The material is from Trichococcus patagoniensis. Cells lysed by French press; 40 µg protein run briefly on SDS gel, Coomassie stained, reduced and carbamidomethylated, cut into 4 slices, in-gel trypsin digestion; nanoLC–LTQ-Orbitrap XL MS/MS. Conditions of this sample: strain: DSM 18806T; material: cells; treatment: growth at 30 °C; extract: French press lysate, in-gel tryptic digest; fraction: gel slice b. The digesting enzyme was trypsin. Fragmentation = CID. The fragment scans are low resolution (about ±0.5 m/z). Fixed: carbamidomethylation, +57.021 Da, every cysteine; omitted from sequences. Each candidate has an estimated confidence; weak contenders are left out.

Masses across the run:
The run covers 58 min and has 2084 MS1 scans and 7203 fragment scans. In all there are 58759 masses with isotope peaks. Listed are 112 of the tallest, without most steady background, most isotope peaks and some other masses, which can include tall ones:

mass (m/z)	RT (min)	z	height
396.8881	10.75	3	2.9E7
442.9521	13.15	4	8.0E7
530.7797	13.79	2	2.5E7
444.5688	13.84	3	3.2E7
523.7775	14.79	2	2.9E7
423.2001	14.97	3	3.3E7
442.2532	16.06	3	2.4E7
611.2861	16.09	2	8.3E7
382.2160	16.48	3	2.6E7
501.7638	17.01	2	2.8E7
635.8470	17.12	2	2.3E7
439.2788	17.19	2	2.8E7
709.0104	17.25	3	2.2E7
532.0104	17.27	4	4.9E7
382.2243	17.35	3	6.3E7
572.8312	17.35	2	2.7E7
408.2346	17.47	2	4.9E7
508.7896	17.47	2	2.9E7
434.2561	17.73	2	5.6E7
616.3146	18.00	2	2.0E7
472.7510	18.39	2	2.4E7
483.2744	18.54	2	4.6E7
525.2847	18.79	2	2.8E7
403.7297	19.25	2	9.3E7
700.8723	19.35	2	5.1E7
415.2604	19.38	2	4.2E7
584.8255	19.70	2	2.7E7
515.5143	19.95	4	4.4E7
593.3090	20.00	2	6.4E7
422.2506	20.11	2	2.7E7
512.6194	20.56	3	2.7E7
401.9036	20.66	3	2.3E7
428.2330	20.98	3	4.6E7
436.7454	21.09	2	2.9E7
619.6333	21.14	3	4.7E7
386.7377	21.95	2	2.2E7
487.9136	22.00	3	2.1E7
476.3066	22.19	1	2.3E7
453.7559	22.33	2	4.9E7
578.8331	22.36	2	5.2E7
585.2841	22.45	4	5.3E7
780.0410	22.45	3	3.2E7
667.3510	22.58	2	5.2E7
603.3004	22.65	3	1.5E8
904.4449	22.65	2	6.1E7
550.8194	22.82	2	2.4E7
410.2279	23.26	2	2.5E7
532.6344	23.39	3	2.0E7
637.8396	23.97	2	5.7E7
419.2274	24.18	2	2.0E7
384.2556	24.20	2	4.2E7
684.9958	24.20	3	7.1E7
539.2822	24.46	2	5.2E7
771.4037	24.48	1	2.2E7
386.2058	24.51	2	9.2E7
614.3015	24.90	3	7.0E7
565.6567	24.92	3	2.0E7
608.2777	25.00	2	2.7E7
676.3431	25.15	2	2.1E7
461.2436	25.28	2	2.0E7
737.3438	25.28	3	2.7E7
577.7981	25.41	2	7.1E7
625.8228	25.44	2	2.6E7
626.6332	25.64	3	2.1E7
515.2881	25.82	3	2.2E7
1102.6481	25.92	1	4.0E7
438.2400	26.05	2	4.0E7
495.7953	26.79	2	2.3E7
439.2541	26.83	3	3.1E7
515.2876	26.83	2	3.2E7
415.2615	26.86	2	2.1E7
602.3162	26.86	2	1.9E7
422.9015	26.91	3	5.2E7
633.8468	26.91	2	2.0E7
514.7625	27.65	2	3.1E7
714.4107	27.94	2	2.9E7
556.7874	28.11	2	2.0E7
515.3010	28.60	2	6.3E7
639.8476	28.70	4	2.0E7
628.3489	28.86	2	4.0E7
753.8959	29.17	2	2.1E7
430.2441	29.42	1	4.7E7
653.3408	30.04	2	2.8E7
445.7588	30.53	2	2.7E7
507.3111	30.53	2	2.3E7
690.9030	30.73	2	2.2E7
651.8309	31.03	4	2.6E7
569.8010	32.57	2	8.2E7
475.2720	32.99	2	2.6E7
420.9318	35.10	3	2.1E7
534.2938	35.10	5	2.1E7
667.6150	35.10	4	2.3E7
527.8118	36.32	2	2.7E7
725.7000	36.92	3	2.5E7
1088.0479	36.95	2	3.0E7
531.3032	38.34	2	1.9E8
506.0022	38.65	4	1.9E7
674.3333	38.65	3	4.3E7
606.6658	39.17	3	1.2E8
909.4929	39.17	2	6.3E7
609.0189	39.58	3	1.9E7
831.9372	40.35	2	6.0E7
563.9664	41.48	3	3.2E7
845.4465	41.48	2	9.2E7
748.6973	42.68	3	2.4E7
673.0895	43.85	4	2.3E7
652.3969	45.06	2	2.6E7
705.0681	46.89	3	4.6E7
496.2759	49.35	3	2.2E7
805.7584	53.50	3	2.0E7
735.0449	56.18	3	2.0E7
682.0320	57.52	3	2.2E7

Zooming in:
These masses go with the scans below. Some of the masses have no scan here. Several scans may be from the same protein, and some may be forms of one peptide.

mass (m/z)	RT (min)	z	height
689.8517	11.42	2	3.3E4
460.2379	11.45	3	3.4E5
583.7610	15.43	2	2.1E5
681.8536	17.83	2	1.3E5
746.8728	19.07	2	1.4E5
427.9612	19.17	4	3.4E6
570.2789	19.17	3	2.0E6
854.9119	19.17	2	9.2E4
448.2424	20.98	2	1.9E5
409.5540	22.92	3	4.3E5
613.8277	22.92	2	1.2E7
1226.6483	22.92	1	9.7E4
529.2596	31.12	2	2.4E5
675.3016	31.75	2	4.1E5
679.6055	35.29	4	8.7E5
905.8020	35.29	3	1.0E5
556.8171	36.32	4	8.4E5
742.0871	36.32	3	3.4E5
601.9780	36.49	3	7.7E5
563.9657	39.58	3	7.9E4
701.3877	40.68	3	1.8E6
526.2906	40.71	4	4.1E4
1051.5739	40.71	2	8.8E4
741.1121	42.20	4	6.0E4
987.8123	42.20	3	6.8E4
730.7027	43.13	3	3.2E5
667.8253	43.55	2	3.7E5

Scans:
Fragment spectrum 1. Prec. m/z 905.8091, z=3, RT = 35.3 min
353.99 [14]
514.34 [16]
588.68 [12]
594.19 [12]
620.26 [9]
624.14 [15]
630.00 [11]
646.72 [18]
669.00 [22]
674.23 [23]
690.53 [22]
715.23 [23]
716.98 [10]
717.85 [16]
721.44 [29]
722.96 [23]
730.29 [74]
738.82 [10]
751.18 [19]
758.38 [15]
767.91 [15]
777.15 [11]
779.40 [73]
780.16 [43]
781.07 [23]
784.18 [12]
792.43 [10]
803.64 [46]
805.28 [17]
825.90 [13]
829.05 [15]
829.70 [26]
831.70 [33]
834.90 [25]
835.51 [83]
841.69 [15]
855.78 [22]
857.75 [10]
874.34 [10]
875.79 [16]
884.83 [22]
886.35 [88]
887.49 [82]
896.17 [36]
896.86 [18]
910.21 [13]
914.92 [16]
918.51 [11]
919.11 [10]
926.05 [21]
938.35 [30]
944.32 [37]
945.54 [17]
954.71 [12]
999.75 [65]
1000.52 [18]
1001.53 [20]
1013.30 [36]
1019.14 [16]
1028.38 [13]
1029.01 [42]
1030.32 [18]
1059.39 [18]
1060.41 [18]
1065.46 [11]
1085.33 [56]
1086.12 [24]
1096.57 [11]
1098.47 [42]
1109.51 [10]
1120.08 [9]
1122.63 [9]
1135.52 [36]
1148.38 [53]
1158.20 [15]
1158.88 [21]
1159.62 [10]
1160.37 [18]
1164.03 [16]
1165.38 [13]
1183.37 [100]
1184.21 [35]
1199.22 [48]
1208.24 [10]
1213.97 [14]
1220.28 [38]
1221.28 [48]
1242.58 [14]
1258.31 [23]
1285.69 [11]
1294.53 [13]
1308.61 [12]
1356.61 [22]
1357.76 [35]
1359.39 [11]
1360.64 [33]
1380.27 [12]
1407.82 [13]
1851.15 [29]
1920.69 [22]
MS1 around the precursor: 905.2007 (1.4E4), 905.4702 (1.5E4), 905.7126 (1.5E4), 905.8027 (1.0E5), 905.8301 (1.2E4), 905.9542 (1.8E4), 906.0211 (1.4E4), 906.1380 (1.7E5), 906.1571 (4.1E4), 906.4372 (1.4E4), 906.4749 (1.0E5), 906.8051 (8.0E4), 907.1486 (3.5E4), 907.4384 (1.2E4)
Peak identities: b13++ 730.29, b14++ 779.40, b15++ 829.05, y23+++ 835.51, b16++ 886.35, y17++ 926.05, y9 944.32, b18++ 999.75, y10 1059.39, y20++ 1098.47, b21++ 1135.52, y21++ 1148.38, b22++ 1164.03, y22++ 1183.37, y24++ 1308.61
What it could be:
  VLHAVCGKPMVEHVVDQVEAAGIEK (99%)

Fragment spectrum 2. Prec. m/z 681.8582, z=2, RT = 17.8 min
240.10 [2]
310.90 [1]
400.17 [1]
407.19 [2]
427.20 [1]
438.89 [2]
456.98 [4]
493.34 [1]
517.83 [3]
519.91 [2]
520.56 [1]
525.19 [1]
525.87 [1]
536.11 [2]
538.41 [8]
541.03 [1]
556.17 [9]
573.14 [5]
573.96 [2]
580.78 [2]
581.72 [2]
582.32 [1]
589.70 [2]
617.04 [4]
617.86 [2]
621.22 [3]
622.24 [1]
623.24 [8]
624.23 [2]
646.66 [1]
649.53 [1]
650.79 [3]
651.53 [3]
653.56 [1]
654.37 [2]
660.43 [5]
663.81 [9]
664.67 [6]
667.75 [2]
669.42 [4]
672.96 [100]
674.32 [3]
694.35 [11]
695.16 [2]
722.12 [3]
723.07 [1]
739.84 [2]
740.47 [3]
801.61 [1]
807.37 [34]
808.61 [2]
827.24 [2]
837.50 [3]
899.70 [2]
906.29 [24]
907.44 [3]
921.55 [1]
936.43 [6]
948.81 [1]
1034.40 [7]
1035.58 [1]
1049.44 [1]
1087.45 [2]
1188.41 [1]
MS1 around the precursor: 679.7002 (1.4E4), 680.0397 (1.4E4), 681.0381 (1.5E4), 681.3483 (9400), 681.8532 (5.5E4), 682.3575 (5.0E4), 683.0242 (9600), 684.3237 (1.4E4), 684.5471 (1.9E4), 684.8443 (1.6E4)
Peak identities: y9++ 517.83, b5-H2O 538.41, b5 556.17, y5 623.24, y5 iso1 624.23, b6-H2O 651.53, b6 669.42, precursor-H2O++ 672.96, y6 694.35, y6 iso1 695.16, b7 740.47, y7 807.37, y8 906.29, y8 iso1 907.44, y9 1034.40, y9 iso1 1035.58, b10 1087.45
What it could be:
  EAQKVLASEMTR (99%)

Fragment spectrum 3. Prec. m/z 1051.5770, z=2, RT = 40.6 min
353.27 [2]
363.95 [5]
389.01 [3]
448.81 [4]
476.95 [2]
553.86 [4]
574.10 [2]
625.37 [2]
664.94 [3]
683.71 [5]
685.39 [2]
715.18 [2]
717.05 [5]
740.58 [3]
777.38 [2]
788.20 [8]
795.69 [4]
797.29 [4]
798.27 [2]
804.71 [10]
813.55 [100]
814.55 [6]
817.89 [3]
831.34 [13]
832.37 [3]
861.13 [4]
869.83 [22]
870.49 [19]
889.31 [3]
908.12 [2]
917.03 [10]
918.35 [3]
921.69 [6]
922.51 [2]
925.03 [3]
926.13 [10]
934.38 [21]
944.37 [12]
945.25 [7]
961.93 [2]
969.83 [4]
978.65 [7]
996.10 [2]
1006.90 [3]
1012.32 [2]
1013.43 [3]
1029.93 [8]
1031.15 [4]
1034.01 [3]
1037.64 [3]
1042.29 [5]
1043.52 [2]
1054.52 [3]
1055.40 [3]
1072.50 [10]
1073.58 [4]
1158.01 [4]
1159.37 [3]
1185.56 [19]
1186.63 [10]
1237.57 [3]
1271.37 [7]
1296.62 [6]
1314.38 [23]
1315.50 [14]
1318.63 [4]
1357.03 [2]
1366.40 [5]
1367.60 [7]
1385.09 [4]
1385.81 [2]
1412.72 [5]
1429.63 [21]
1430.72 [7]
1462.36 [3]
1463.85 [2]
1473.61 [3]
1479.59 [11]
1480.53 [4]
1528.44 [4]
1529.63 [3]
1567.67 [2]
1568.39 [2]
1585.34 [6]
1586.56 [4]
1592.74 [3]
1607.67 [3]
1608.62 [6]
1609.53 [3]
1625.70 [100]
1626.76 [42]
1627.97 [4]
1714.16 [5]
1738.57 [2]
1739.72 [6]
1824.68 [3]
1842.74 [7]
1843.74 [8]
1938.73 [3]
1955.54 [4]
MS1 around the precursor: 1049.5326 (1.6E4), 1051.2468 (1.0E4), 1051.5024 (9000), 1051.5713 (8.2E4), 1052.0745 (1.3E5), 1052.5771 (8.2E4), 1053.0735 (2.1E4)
Peak identities: b3 363.95, y3 389.01, b5 574.10, y12++ 715.18, b7 788.20, y14++ 813.55, y7 831.34, y7 iso1 832.37, y15++ 869.83, a8 889.31, y16++ 934.38, y8 944.37, y8 iso1 945.25, b9-H2O 1012.32, y9-H2O 1054.52, y9-NH3 1055.40, y9 1072.50, y9 iso1 1073.58, y10 1185.56, y10 iso1 1186.63, y11-H2O 1296.62, b12-H2O 1367.60, y12 1429.63, y12 iso1 1430.72, b14-H2O 1567.67, y14-H2O 1607.67, y14-NH3 1608.62, y14-NH3 iso1 1609.53, y14 1625.70, y14 iso1 1626.76, b16-H2O 1824.68, b16 1842.74, b16 iso1 1843.74, b17-NH3 1938.73
What it could be:
  AYELPVDEIQLNSIKEIK (99%)

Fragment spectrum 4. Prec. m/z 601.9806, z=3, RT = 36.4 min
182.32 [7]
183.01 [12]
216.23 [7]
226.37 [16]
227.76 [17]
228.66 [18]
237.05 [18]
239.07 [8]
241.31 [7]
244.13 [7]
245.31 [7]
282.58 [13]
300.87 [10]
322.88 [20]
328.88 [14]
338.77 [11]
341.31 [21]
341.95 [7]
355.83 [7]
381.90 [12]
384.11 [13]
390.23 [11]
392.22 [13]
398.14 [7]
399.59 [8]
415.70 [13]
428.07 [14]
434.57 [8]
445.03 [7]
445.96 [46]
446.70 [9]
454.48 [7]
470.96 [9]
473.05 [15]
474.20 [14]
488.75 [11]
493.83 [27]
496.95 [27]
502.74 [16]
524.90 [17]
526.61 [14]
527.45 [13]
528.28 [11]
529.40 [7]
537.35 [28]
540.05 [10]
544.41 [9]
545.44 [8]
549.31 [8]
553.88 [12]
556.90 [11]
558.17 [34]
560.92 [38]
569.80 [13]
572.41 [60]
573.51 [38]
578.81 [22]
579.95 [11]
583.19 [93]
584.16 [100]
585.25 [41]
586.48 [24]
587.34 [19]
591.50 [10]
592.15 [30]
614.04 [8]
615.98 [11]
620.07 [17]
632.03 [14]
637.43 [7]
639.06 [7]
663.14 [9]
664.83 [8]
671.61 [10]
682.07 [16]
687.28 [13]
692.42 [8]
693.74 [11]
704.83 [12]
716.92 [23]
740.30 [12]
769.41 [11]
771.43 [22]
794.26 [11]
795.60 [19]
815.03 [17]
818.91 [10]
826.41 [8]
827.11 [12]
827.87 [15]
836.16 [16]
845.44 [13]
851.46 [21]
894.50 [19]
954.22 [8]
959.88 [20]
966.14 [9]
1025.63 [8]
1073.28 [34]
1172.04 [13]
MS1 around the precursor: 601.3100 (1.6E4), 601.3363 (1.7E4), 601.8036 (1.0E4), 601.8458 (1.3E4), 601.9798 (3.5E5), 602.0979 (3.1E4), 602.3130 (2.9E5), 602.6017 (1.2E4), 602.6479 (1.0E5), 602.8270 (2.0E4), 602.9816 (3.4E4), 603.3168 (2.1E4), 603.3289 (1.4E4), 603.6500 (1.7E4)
Peak identities: none
What it could be: unknown

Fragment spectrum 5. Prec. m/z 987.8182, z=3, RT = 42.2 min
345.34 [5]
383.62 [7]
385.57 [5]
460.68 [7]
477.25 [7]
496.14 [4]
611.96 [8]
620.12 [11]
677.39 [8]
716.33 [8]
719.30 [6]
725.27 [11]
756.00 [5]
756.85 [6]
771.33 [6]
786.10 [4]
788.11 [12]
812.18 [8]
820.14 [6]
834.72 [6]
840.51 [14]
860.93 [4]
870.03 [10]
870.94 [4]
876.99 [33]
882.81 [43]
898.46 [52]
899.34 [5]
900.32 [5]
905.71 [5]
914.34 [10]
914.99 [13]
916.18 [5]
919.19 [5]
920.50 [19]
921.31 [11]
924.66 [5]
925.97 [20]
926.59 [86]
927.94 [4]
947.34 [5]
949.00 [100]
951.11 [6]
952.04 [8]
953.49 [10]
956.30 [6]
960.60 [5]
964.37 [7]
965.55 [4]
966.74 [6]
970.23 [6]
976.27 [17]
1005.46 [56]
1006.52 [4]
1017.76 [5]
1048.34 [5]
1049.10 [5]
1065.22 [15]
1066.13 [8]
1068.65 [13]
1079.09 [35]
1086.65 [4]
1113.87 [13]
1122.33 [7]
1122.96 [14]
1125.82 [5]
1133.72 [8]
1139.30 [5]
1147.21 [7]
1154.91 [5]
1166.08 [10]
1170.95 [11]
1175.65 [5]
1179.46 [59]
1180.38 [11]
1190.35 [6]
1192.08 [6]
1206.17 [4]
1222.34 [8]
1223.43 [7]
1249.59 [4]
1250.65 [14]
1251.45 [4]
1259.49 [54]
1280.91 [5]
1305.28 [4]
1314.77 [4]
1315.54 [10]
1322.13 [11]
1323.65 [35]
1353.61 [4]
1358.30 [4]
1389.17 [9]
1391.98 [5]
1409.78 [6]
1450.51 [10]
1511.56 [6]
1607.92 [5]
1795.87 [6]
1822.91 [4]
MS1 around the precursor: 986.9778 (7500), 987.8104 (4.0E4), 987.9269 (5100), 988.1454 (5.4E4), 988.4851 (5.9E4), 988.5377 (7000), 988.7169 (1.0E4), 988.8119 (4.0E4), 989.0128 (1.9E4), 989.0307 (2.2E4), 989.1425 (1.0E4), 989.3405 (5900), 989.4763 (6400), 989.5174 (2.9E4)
Peak identities: y4 496.14, y12++ 620.12, y13++ 677.39, y7 725.27, b7-NH3 788.11, y8 840.51, y17++ 870.03, y25+++ 882.81, y18++ 898.46, y26+++ 926.59, b18++ 947.34, y19++ 949.00, y9 953.49, y20++ 1005.46, b9-NH3 1048.34, b9 1065.22, b9 iso1 1066.13, y10 1068.65, y21++ 1079.09, y22-H2O++ or y22-NH3++ 1113.87, y22++ 1122.96, y23-NH3++ or y23-H2O++ 1170.95, y23++ 1179.46, y24-H2O++ 1250.65, y24++ 1259.49, y25++ 1323.65, y13 1353.61, y26++ 1389.17, b13 1450.51, y15 1511.56, y18 1795.87, b17 1822.91
What it could be:
  ALMQCNSFITGVQSADVADLDASALHAR (99%)

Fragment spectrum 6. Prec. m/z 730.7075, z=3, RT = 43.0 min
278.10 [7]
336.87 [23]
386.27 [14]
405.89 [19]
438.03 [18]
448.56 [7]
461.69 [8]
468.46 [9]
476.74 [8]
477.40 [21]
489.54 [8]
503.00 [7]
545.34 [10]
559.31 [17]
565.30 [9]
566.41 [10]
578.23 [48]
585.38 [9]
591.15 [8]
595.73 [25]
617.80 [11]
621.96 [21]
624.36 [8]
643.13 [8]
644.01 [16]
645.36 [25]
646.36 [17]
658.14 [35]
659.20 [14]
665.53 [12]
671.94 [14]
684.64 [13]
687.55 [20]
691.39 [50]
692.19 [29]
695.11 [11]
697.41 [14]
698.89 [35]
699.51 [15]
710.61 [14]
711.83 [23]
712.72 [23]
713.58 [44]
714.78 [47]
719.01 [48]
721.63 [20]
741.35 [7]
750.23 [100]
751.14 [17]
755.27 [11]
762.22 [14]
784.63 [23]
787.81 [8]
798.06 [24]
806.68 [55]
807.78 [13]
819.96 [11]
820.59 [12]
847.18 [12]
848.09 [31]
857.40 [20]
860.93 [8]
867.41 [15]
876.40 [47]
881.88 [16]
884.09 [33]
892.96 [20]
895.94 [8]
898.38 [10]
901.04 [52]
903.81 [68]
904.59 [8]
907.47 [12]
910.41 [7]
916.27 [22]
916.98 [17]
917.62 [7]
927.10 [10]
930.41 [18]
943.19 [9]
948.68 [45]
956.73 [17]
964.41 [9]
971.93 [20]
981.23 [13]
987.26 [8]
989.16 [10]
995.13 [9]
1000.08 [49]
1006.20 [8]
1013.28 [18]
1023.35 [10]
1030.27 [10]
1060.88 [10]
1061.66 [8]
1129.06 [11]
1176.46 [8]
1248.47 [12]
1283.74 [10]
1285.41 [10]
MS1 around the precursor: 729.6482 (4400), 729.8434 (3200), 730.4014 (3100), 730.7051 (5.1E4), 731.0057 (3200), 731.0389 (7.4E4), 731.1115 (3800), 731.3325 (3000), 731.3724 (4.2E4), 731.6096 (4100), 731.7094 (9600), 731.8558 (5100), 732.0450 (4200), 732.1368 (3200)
Peak identities: y2 278.10, b5 559.31, b10++ 565.30, y5 578.23, y11++ 595.73, y12++ 645.36, b12++ 658.14, y6 691.39, y13++ 695.11, b13++ 714.78, b14-H2O++ 741.35, b14++ 750.23, y7 762.22, b15++ 806.68, b16++ 857.40, y8 876.40, y16++ 881.88, b17-H2O++ 884.09, b17++ 892.96, y9-NH3 930.41
What it could be:
  VLQSMDQVVENANALTAQMK (99%)

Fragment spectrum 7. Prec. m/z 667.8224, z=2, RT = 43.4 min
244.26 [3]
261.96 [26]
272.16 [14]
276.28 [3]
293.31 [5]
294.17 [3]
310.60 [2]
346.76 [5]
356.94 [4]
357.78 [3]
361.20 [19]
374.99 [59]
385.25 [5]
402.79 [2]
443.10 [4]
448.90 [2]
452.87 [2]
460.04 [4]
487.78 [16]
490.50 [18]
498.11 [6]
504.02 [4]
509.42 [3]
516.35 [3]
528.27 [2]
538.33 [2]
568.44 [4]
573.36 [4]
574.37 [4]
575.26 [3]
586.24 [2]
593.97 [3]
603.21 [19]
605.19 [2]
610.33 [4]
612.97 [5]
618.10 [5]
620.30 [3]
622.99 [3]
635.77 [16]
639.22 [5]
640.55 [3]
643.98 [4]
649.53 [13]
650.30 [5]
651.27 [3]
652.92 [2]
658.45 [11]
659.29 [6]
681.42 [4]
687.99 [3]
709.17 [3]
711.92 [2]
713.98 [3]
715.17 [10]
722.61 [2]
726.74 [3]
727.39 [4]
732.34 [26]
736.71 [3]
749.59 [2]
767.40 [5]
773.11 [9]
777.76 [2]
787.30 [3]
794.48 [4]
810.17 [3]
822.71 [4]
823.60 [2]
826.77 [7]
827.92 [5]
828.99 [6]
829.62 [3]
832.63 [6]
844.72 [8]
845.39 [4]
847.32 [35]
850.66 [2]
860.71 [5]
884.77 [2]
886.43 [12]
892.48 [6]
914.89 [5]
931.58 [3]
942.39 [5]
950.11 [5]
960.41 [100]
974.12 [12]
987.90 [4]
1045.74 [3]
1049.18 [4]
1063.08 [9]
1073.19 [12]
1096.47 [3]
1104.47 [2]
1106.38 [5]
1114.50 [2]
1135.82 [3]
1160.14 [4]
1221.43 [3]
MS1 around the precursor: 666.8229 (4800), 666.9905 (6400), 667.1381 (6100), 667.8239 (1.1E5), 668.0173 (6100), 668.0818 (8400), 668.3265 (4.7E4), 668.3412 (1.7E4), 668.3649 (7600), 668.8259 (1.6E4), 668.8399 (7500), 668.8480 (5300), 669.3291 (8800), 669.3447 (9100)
Peak identities: b2 261.96, y2 361.20, b3 374.99, y4 or b5 603.21, b6-NH3 or y5-NH3 715.17, y5 or b6 732.34, b7 845.39, y6 847.32, y7-H2O 942.39, y7 960.41, y8 1073.19
What it could be:
  M[+15.9949]NIIDELEWR (99%)

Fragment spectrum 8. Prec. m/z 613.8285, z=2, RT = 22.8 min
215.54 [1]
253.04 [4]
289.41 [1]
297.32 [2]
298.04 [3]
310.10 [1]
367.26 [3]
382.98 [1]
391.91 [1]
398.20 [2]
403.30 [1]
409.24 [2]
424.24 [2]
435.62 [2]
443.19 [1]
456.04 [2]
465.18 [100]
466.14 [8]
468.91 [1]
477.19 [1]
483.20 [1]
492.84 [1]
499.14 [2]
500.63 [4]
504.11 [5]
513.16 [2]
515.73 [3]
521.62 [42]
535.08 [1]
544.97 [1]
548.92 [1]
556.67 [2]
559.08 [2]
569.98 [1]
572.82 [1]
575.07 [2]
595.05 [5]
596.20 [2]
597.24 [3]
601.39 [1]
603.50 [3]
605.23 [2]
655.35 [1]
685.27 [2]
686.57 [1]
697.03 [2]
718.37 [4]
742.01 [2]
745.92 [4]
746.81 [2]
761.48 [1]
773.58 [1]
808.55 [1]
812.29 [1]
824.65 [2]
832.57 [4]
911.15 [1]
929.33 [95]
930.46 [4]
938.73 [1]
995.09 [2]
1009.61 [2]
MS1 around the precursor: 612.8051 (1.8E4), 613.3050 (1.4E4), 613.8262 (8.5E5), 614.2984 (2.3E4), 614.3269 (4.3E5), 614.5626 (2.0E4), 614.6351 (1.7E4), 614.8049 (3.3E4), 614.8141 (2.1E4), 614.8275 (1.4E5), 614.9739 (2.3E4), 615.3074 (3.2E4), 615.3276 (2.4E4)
Peak identities: b3 298.04, a4 367.26, y9++ 465.18, y5 504.11, y10++ 521.62, y7 718.37, y9 929.33, y9 iso1 930.46
What it could be:
  IAIPNDVTNGGR (99%)

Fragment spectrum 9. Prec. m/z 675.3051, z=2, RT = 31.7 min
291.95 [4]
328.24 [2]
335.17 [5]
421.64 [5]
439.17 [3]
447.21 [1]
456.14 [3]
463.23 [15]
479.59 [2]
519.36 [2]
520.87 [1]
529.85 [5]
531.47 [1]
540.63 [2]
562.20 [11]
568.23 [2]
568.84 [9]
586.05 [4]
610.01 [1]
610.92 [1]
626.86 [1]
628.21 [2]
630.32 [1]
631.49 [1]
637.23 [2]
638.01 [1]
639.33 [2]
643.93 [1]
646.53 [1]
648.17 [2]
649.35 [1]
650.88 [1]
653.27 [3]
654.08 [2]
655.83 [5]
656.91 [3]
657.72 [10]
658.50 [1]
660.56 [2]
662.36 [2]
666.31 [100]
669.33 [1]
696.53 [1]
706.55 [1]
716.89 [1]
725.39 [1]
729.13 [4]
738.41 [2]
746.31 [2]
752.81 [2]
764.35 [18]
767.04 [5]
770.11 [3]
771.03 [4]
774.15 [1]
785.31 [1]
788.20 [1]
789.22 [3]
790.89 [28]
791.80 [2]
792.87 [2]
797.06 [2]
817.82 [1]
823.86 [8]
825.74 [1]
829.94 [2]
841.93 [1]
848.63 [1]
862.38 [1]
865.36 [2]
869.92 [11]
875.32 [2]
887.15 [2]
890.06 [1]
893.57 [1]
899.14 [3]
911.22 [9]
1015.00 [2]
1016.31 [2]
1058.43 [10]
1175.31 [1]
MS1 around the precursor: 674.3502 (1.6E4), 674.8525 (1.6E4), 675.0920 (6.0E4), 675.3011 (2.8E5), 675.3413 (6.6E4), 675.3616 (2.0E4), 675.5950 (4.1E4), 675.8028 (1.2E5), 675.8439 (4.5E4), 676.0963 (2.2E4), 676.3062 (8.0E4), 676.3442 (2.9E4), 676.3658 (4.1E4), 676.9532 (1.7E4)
Peak identities: b2 291.95, y2 335.17, b3 439.17, y7++ 456.14, y3 463.23, y8++ 529.85, y4 562.20, b4 586.05, precursor-H2O++ 666.31, y6 764.35, y7 911.22, y8 1058.43
What it could be:
  QYFFSDVQCR (99%)

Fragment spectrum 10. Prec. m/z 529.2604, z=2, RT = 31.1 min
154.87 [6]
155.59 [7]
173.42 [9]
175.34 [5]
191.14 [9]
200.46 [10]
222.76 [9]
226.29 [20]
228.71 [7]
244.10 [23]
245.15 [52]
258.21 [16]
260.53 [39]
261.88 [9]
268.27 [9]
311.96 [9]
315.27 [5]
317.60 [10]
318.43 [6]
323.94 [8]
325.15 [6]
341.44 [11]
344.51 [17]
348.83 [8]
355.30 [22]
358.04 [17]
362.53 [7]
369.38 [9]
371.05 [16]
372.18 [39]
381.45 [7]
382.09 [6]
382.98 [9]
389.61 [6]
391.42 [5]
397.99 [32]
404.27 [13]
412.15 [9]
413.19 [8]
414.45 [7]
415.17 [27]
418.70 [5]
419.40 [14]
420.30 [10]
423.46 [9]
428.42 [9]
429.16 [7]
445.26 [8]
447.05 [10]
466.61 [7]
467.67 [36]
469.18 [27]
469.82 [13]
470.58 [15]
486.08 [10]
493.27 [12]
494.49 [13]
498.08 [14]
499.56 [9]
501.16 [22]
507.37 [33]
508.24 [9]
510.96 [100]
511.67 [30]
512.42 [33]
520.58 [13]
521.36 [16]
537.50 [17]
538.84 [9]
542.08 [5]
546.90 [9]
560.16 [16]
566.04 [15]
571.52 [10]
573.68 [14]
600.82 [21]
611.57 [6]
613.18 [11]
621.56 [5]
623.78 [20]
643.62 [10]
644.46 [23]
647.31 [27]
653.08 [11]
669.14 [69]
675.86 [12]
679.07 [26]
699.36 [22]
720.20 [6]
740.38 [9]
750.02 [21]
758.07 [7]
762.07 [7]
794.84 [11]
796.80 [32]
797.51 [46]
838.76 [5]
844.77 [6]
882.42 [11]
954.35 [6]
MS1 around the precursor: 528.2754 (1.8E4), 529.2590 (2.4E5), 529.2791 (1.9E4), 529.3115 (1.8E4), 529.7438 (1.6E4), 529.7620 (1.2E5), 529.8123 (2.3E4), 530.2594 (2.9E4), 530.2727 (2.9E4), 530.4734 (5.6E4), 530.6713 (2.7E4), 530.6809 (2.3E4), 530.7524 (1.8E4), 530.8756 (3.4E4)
Peak identities: y1 175.34, b4-H2O 429.16, y3 498.08, precursor-H2O++ 520.58, b6 720.20, y5 740.38, y6 797.51
What it could be:
  IFGELCYR (65%)
  something else (35%)

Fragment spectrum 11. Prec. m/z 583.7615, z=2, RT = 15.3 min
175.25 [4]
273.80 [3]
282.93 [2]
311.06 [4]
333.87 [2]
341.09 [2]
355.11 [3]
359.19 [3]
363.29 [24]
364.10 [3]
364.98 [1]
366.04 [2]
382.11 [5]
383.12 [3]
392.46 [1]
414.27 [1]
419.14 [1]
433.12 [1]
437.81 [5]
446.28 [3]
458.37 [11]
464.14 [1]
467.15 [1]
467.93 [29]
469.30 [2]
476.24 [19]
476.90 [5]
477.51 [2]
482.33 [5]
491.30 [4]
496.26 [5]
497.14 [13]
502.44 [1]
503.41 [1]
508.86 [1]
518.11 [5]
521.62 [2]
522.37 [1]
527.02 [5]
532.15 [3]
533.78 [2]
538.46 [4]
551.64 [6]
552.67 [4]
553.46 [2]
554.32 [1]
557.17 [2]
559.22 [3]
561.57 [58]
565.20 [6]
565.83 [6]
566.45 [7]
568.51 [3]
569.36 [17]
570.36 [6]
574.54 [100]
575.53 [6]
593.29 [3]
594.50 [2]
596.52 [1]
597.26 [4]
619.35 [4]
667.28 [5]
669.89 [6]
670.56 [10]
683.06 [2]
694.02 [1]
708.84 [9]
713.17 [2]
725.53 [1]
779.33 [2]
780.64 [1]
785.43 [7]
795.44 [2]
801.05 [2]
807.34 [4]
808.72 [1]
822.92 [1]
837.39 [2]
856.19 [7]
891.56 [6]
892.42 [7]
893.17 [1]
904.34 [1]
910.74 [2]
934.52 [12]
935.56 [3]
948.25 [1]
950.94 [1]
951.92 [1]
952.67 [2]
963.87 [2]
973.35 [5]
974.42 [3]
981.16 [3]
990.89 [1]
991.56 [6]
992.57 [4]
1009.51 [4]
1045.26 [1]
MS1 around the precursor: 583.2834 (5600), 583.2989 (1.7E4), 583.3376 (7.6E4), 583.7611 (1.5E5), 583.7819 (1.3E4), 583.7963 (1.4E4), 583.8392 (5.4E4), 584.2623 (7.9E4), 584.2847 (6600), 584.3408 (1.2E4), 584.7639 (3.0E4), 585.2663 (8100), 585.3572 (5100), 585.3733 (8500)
Peak identities: y1 175.25, b2 311.06, b3 382.11, y4 458.37, b4 497.14, precursor-H2O++ 574.54, y6 670.56, y7 785.43
What it could be:
  M[+15.9949]YADPDPSVR (99%)

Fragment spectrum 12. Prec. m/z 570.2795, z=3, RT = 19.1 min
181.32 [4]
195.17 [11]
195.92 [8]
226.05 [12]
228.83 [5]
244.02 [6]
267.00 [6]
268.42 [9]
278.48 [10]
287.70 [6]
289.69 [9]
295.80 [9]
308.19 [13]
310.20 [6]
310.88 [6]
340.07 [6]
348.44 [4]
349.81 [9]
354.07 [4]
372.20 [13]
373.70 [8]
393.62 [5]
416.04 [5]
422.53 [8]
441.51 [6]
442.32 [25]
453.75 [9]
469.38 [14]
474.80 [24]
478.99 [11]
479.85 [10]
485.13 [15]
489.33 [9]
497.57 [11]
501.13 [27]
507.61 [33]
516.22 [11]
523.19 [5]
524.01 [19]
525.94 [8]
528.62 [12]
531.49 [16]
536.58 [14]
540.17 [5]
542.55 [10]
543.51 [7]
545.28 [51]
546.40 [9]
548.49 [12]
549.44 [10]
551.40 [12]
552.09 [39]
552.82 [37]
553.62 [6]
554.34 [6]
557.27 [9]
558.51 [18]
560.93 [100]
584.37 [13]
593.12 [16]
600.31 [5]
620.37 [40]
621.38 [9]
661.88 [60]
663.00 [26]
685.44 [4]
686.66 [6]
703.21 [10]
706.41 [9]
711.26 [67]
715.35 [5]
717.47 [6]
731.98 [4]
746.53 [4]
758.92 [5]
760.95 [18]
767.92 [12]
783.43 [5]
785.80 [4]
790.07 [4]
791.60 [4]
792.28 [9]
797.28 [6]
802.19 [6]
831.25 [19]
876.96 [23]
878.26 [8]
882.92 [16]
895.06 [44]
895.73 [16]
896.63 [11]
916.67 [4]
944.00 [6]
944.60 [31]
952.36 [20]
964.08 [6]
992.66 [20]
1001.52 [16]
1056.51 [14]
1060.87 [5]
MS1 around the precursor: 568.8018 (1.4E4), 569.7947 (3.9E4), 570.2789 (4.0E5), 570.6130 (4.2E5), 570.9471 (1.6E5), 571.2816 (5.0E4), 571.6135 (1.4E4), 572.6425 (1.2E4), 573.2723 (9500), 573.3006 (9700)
Peak identities: y13+++ 507.61, y4 523.19, b5 524.01, y9++ 528.62, b10++ 545.28, y14+++ 551.40, y10++ 593.12, y5 620.37, y5 iso1 621.38, y11++ 661.88, y12++ 711.26, y13++ 760.95, b14++ 767.92, b9 952.36, y9 1056.51
What it could be:
  GMVVHEVAEHPSNFR (99%)

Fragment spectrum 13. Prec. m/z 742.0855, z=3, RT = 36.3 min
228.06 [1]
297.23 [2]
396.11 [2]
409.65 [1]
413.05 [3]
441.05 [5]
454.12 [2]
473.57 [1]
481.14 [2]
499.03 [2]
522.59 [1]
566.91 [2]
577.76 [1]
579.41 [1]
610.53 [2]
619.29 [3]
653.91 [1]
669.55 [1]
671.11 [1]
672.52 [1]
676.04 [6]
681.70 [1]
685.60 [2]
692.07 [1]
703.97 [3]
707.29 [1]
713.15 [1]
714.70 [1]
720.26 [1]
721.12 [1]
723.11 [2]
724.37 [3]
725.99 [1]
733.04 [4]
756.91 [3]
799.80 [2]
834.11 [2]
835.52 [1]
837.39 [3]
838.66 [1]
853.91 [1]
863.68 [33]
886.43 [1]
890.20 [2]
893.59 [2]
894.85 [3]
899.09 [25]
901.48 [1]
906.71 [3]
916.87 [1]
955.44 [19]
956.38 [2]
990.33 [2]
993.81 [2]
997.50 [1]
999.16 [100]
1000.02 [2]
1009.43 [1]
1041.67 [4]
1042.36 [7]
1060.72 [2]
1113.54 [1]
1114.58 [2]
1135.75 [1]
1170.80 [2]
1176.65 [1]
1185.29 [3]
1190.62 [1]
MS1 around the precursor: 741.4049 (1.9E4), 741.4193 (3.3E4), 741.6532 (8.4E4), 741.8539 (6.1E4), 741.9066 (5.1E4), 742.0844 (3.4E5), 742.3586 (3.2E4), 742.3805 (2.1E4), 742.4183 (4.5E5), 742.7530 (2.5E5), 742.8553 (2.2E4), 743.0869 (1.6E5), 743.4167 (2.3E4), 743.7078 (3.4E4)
Peak identities: y4 454.12, b5 499.03, b14++ 724.37, y16++ 863.68, y17++ 899.09, y18++ 955.44, y19++ 999.16
What it could be:
  NISIAPSSIANIHEPLIGHIK (99%)

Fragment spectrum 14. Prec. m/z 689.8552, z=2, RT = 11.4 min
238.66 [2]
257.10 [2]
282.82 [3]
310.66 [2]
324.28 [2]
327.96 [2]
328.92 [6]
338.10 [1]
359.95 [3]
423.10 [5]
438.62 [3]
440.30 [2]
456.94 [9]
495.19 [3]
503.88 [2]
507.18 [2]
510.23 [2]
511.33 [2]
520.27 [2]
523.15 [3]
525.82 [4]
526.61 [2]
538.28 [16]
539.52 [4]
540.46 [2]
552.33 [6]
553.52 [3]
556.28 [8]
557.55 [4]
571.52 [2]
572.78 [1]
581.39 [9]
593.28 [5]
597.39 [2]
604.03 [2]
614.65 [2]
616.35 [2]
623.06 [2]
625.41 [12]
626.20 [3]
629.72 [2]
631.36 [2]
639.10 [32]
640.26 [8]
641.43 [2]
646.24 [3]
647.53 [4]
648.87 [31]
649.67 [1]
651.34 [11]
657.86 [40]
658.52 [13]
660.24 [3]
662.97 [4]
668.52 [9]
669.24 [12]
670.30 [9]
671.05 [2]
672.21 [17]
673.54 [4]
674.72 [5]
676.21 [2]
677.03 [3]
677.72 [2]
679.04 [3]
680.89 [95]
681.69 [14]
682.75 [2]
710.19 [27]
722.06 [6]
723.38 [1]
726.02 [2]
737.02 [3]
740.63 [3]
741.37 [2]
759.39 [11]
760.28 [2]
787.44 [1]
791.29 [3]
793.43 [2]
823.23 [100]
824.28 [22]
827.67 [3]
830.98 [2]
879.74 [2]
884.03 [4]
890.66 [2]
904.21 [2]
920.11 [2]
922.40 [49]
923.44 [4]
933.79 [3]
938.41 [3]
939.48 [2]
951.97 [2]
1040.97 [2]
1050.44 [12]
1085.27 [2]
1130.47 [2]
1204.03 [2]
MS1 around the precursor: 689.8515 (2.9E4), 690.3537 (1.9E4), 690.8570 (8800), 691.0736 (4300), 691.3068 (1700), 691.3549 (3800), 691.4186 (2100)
Compared with scan 2, the neutral mass is about 15.99 Da heavier. The peaks in common include that scan's b5 and b6. Moved by the same mass: that scan's y5 to 639.10, y6 to 710.19, y7 to 823.23, y8 to 922.40, y9 to 1050.44.
Peak identities: b3 328.92, y3 423.10, b4 456.94, b5-H2O 538.28, b5 556.28, y11++ 625.41, y5 639.10, y5 iso1 640.26, b6-H2O 651.34, b6 669.24, precursor-H2O++ 680.89, y6 710.19, y7 823.23, y7 iso1 824.28, y8 922.40, y8 iso1 923.44, b9-H2O 938.41, y9 1050.44
What it could be:
  EAQKVLASEM[+15.9949]TR (99%)

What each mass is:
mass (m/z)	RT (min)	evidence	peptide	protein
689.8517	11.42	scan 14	EAQKVLASEM[+15.9949]TR	tyrS
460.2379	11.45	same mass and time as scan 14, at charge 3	EAQKVLASEM[+15.9949]TR	tyrS
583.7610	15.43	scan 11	M[+15.9949]YADPDPSVR	PepF/M3 family oligoendopeptidase (A0A2T5IKJ4)
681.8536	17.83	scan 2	EAQKVLASEMTR	tyrS
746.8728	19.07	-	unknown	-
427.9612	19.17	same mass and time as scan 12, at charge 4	GMVVHEVAEHPSNFR	carA
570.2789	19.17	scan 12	GMVVHEVAEHPSNFR	carA
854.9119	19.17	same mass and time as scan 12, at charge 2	GMVVHEVAEHPSNFR	carA
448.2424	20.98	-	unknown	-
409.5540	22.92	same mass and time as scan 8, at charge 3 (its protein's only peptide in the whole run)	IAIPNDVTNGGR	Lipoprotein (A0A2T5IF33) (rests on one peptide)
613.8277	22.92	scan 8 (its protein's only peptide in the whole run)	IAIPNDVTNGGR	Lipoprotein (A0A2T5IF33) (rests on one peptide)
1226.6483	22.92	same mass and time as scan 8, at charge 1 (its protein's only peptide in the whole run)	IAIPNDVTNGGR	Lipoprotein (A0A2T5IF33) (rests on one peptide)
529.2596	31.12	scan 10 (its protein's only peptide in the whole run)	IFGELCYR (uncertain)	2',3'-cyclic-nucleotide 2'-phosphodiesterase (5'-nucleotidase family) (A0A2T5IJ51), if the peptide is right (rests on one peptide)
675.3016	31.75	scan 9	QYFFSDVQCR	6-phospho-beta-glucosidase (A0A2T5INP3)
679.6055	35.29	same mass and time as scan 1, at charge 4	VLHAVCGKPMVEHVVDQVEAAGIEK	glmU
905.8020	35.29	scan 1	VLHAVCGKPMVEHVVDQVEAAGIEK	glmU
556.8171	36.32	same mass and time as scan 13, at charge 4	NISIAPSSIANIHEPLIGHIK	Citrate lyase alpha chain (A0A2T5IPH4)
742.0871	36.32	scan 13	NISIAPSSIANIHEPLIGHIK	Citrate lyase alpha chain (A0A2T5IPH4)
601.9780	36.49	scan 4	unknown	-
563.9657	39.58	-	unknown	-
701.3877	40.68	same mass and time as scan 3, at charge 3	AYELPVDEIQLNSIKEIK	carA
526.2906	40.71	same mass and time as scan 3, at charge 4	AYELPVDEIQLNSIKEIK	carA
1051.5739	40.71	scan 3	AYELPVDEIQLNSIKEIK	carA
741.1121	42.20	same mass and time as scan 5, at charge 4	ALMQCNSFITGVQSADVADLDASALHAR	PepF/M3 family oligoendopeptidase (A0A2T5IKJ4)
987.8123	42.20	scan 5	ALMQCNSFITGVQSADVADLDASALHAR	PepF/M3 family oligoendopeptidase (A0A2T5IKJ4)
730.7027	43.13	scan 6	VLQSMDQVVENANALTAQMK	tyrS
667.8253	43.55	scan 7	M[+15.9949]NIIDELEWR	tyrS

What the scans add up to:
- Scans 2, 6, 7 and 14: 3 peptides of Tyrosine--tRNA ligase (tyrS, A0A2T5IPC6). These scans cover residues 1-10, 87-106 and 293-304 of its 420 residues.
- Scans 3 and 12: 2 peptides of Carbamoyl phosphate synthase small chain (carA, A0A2T5IN89). These scans cover residues 79-93 and 148-165 of its 366 residues.
- Scans 5 and 11: 2 peptides of PepF/M3 family oligoendopeptidase (C8U37_109111, A0A2T5IKJ4). These scans cover residues 68-95 and 202-211 of its 602 residues.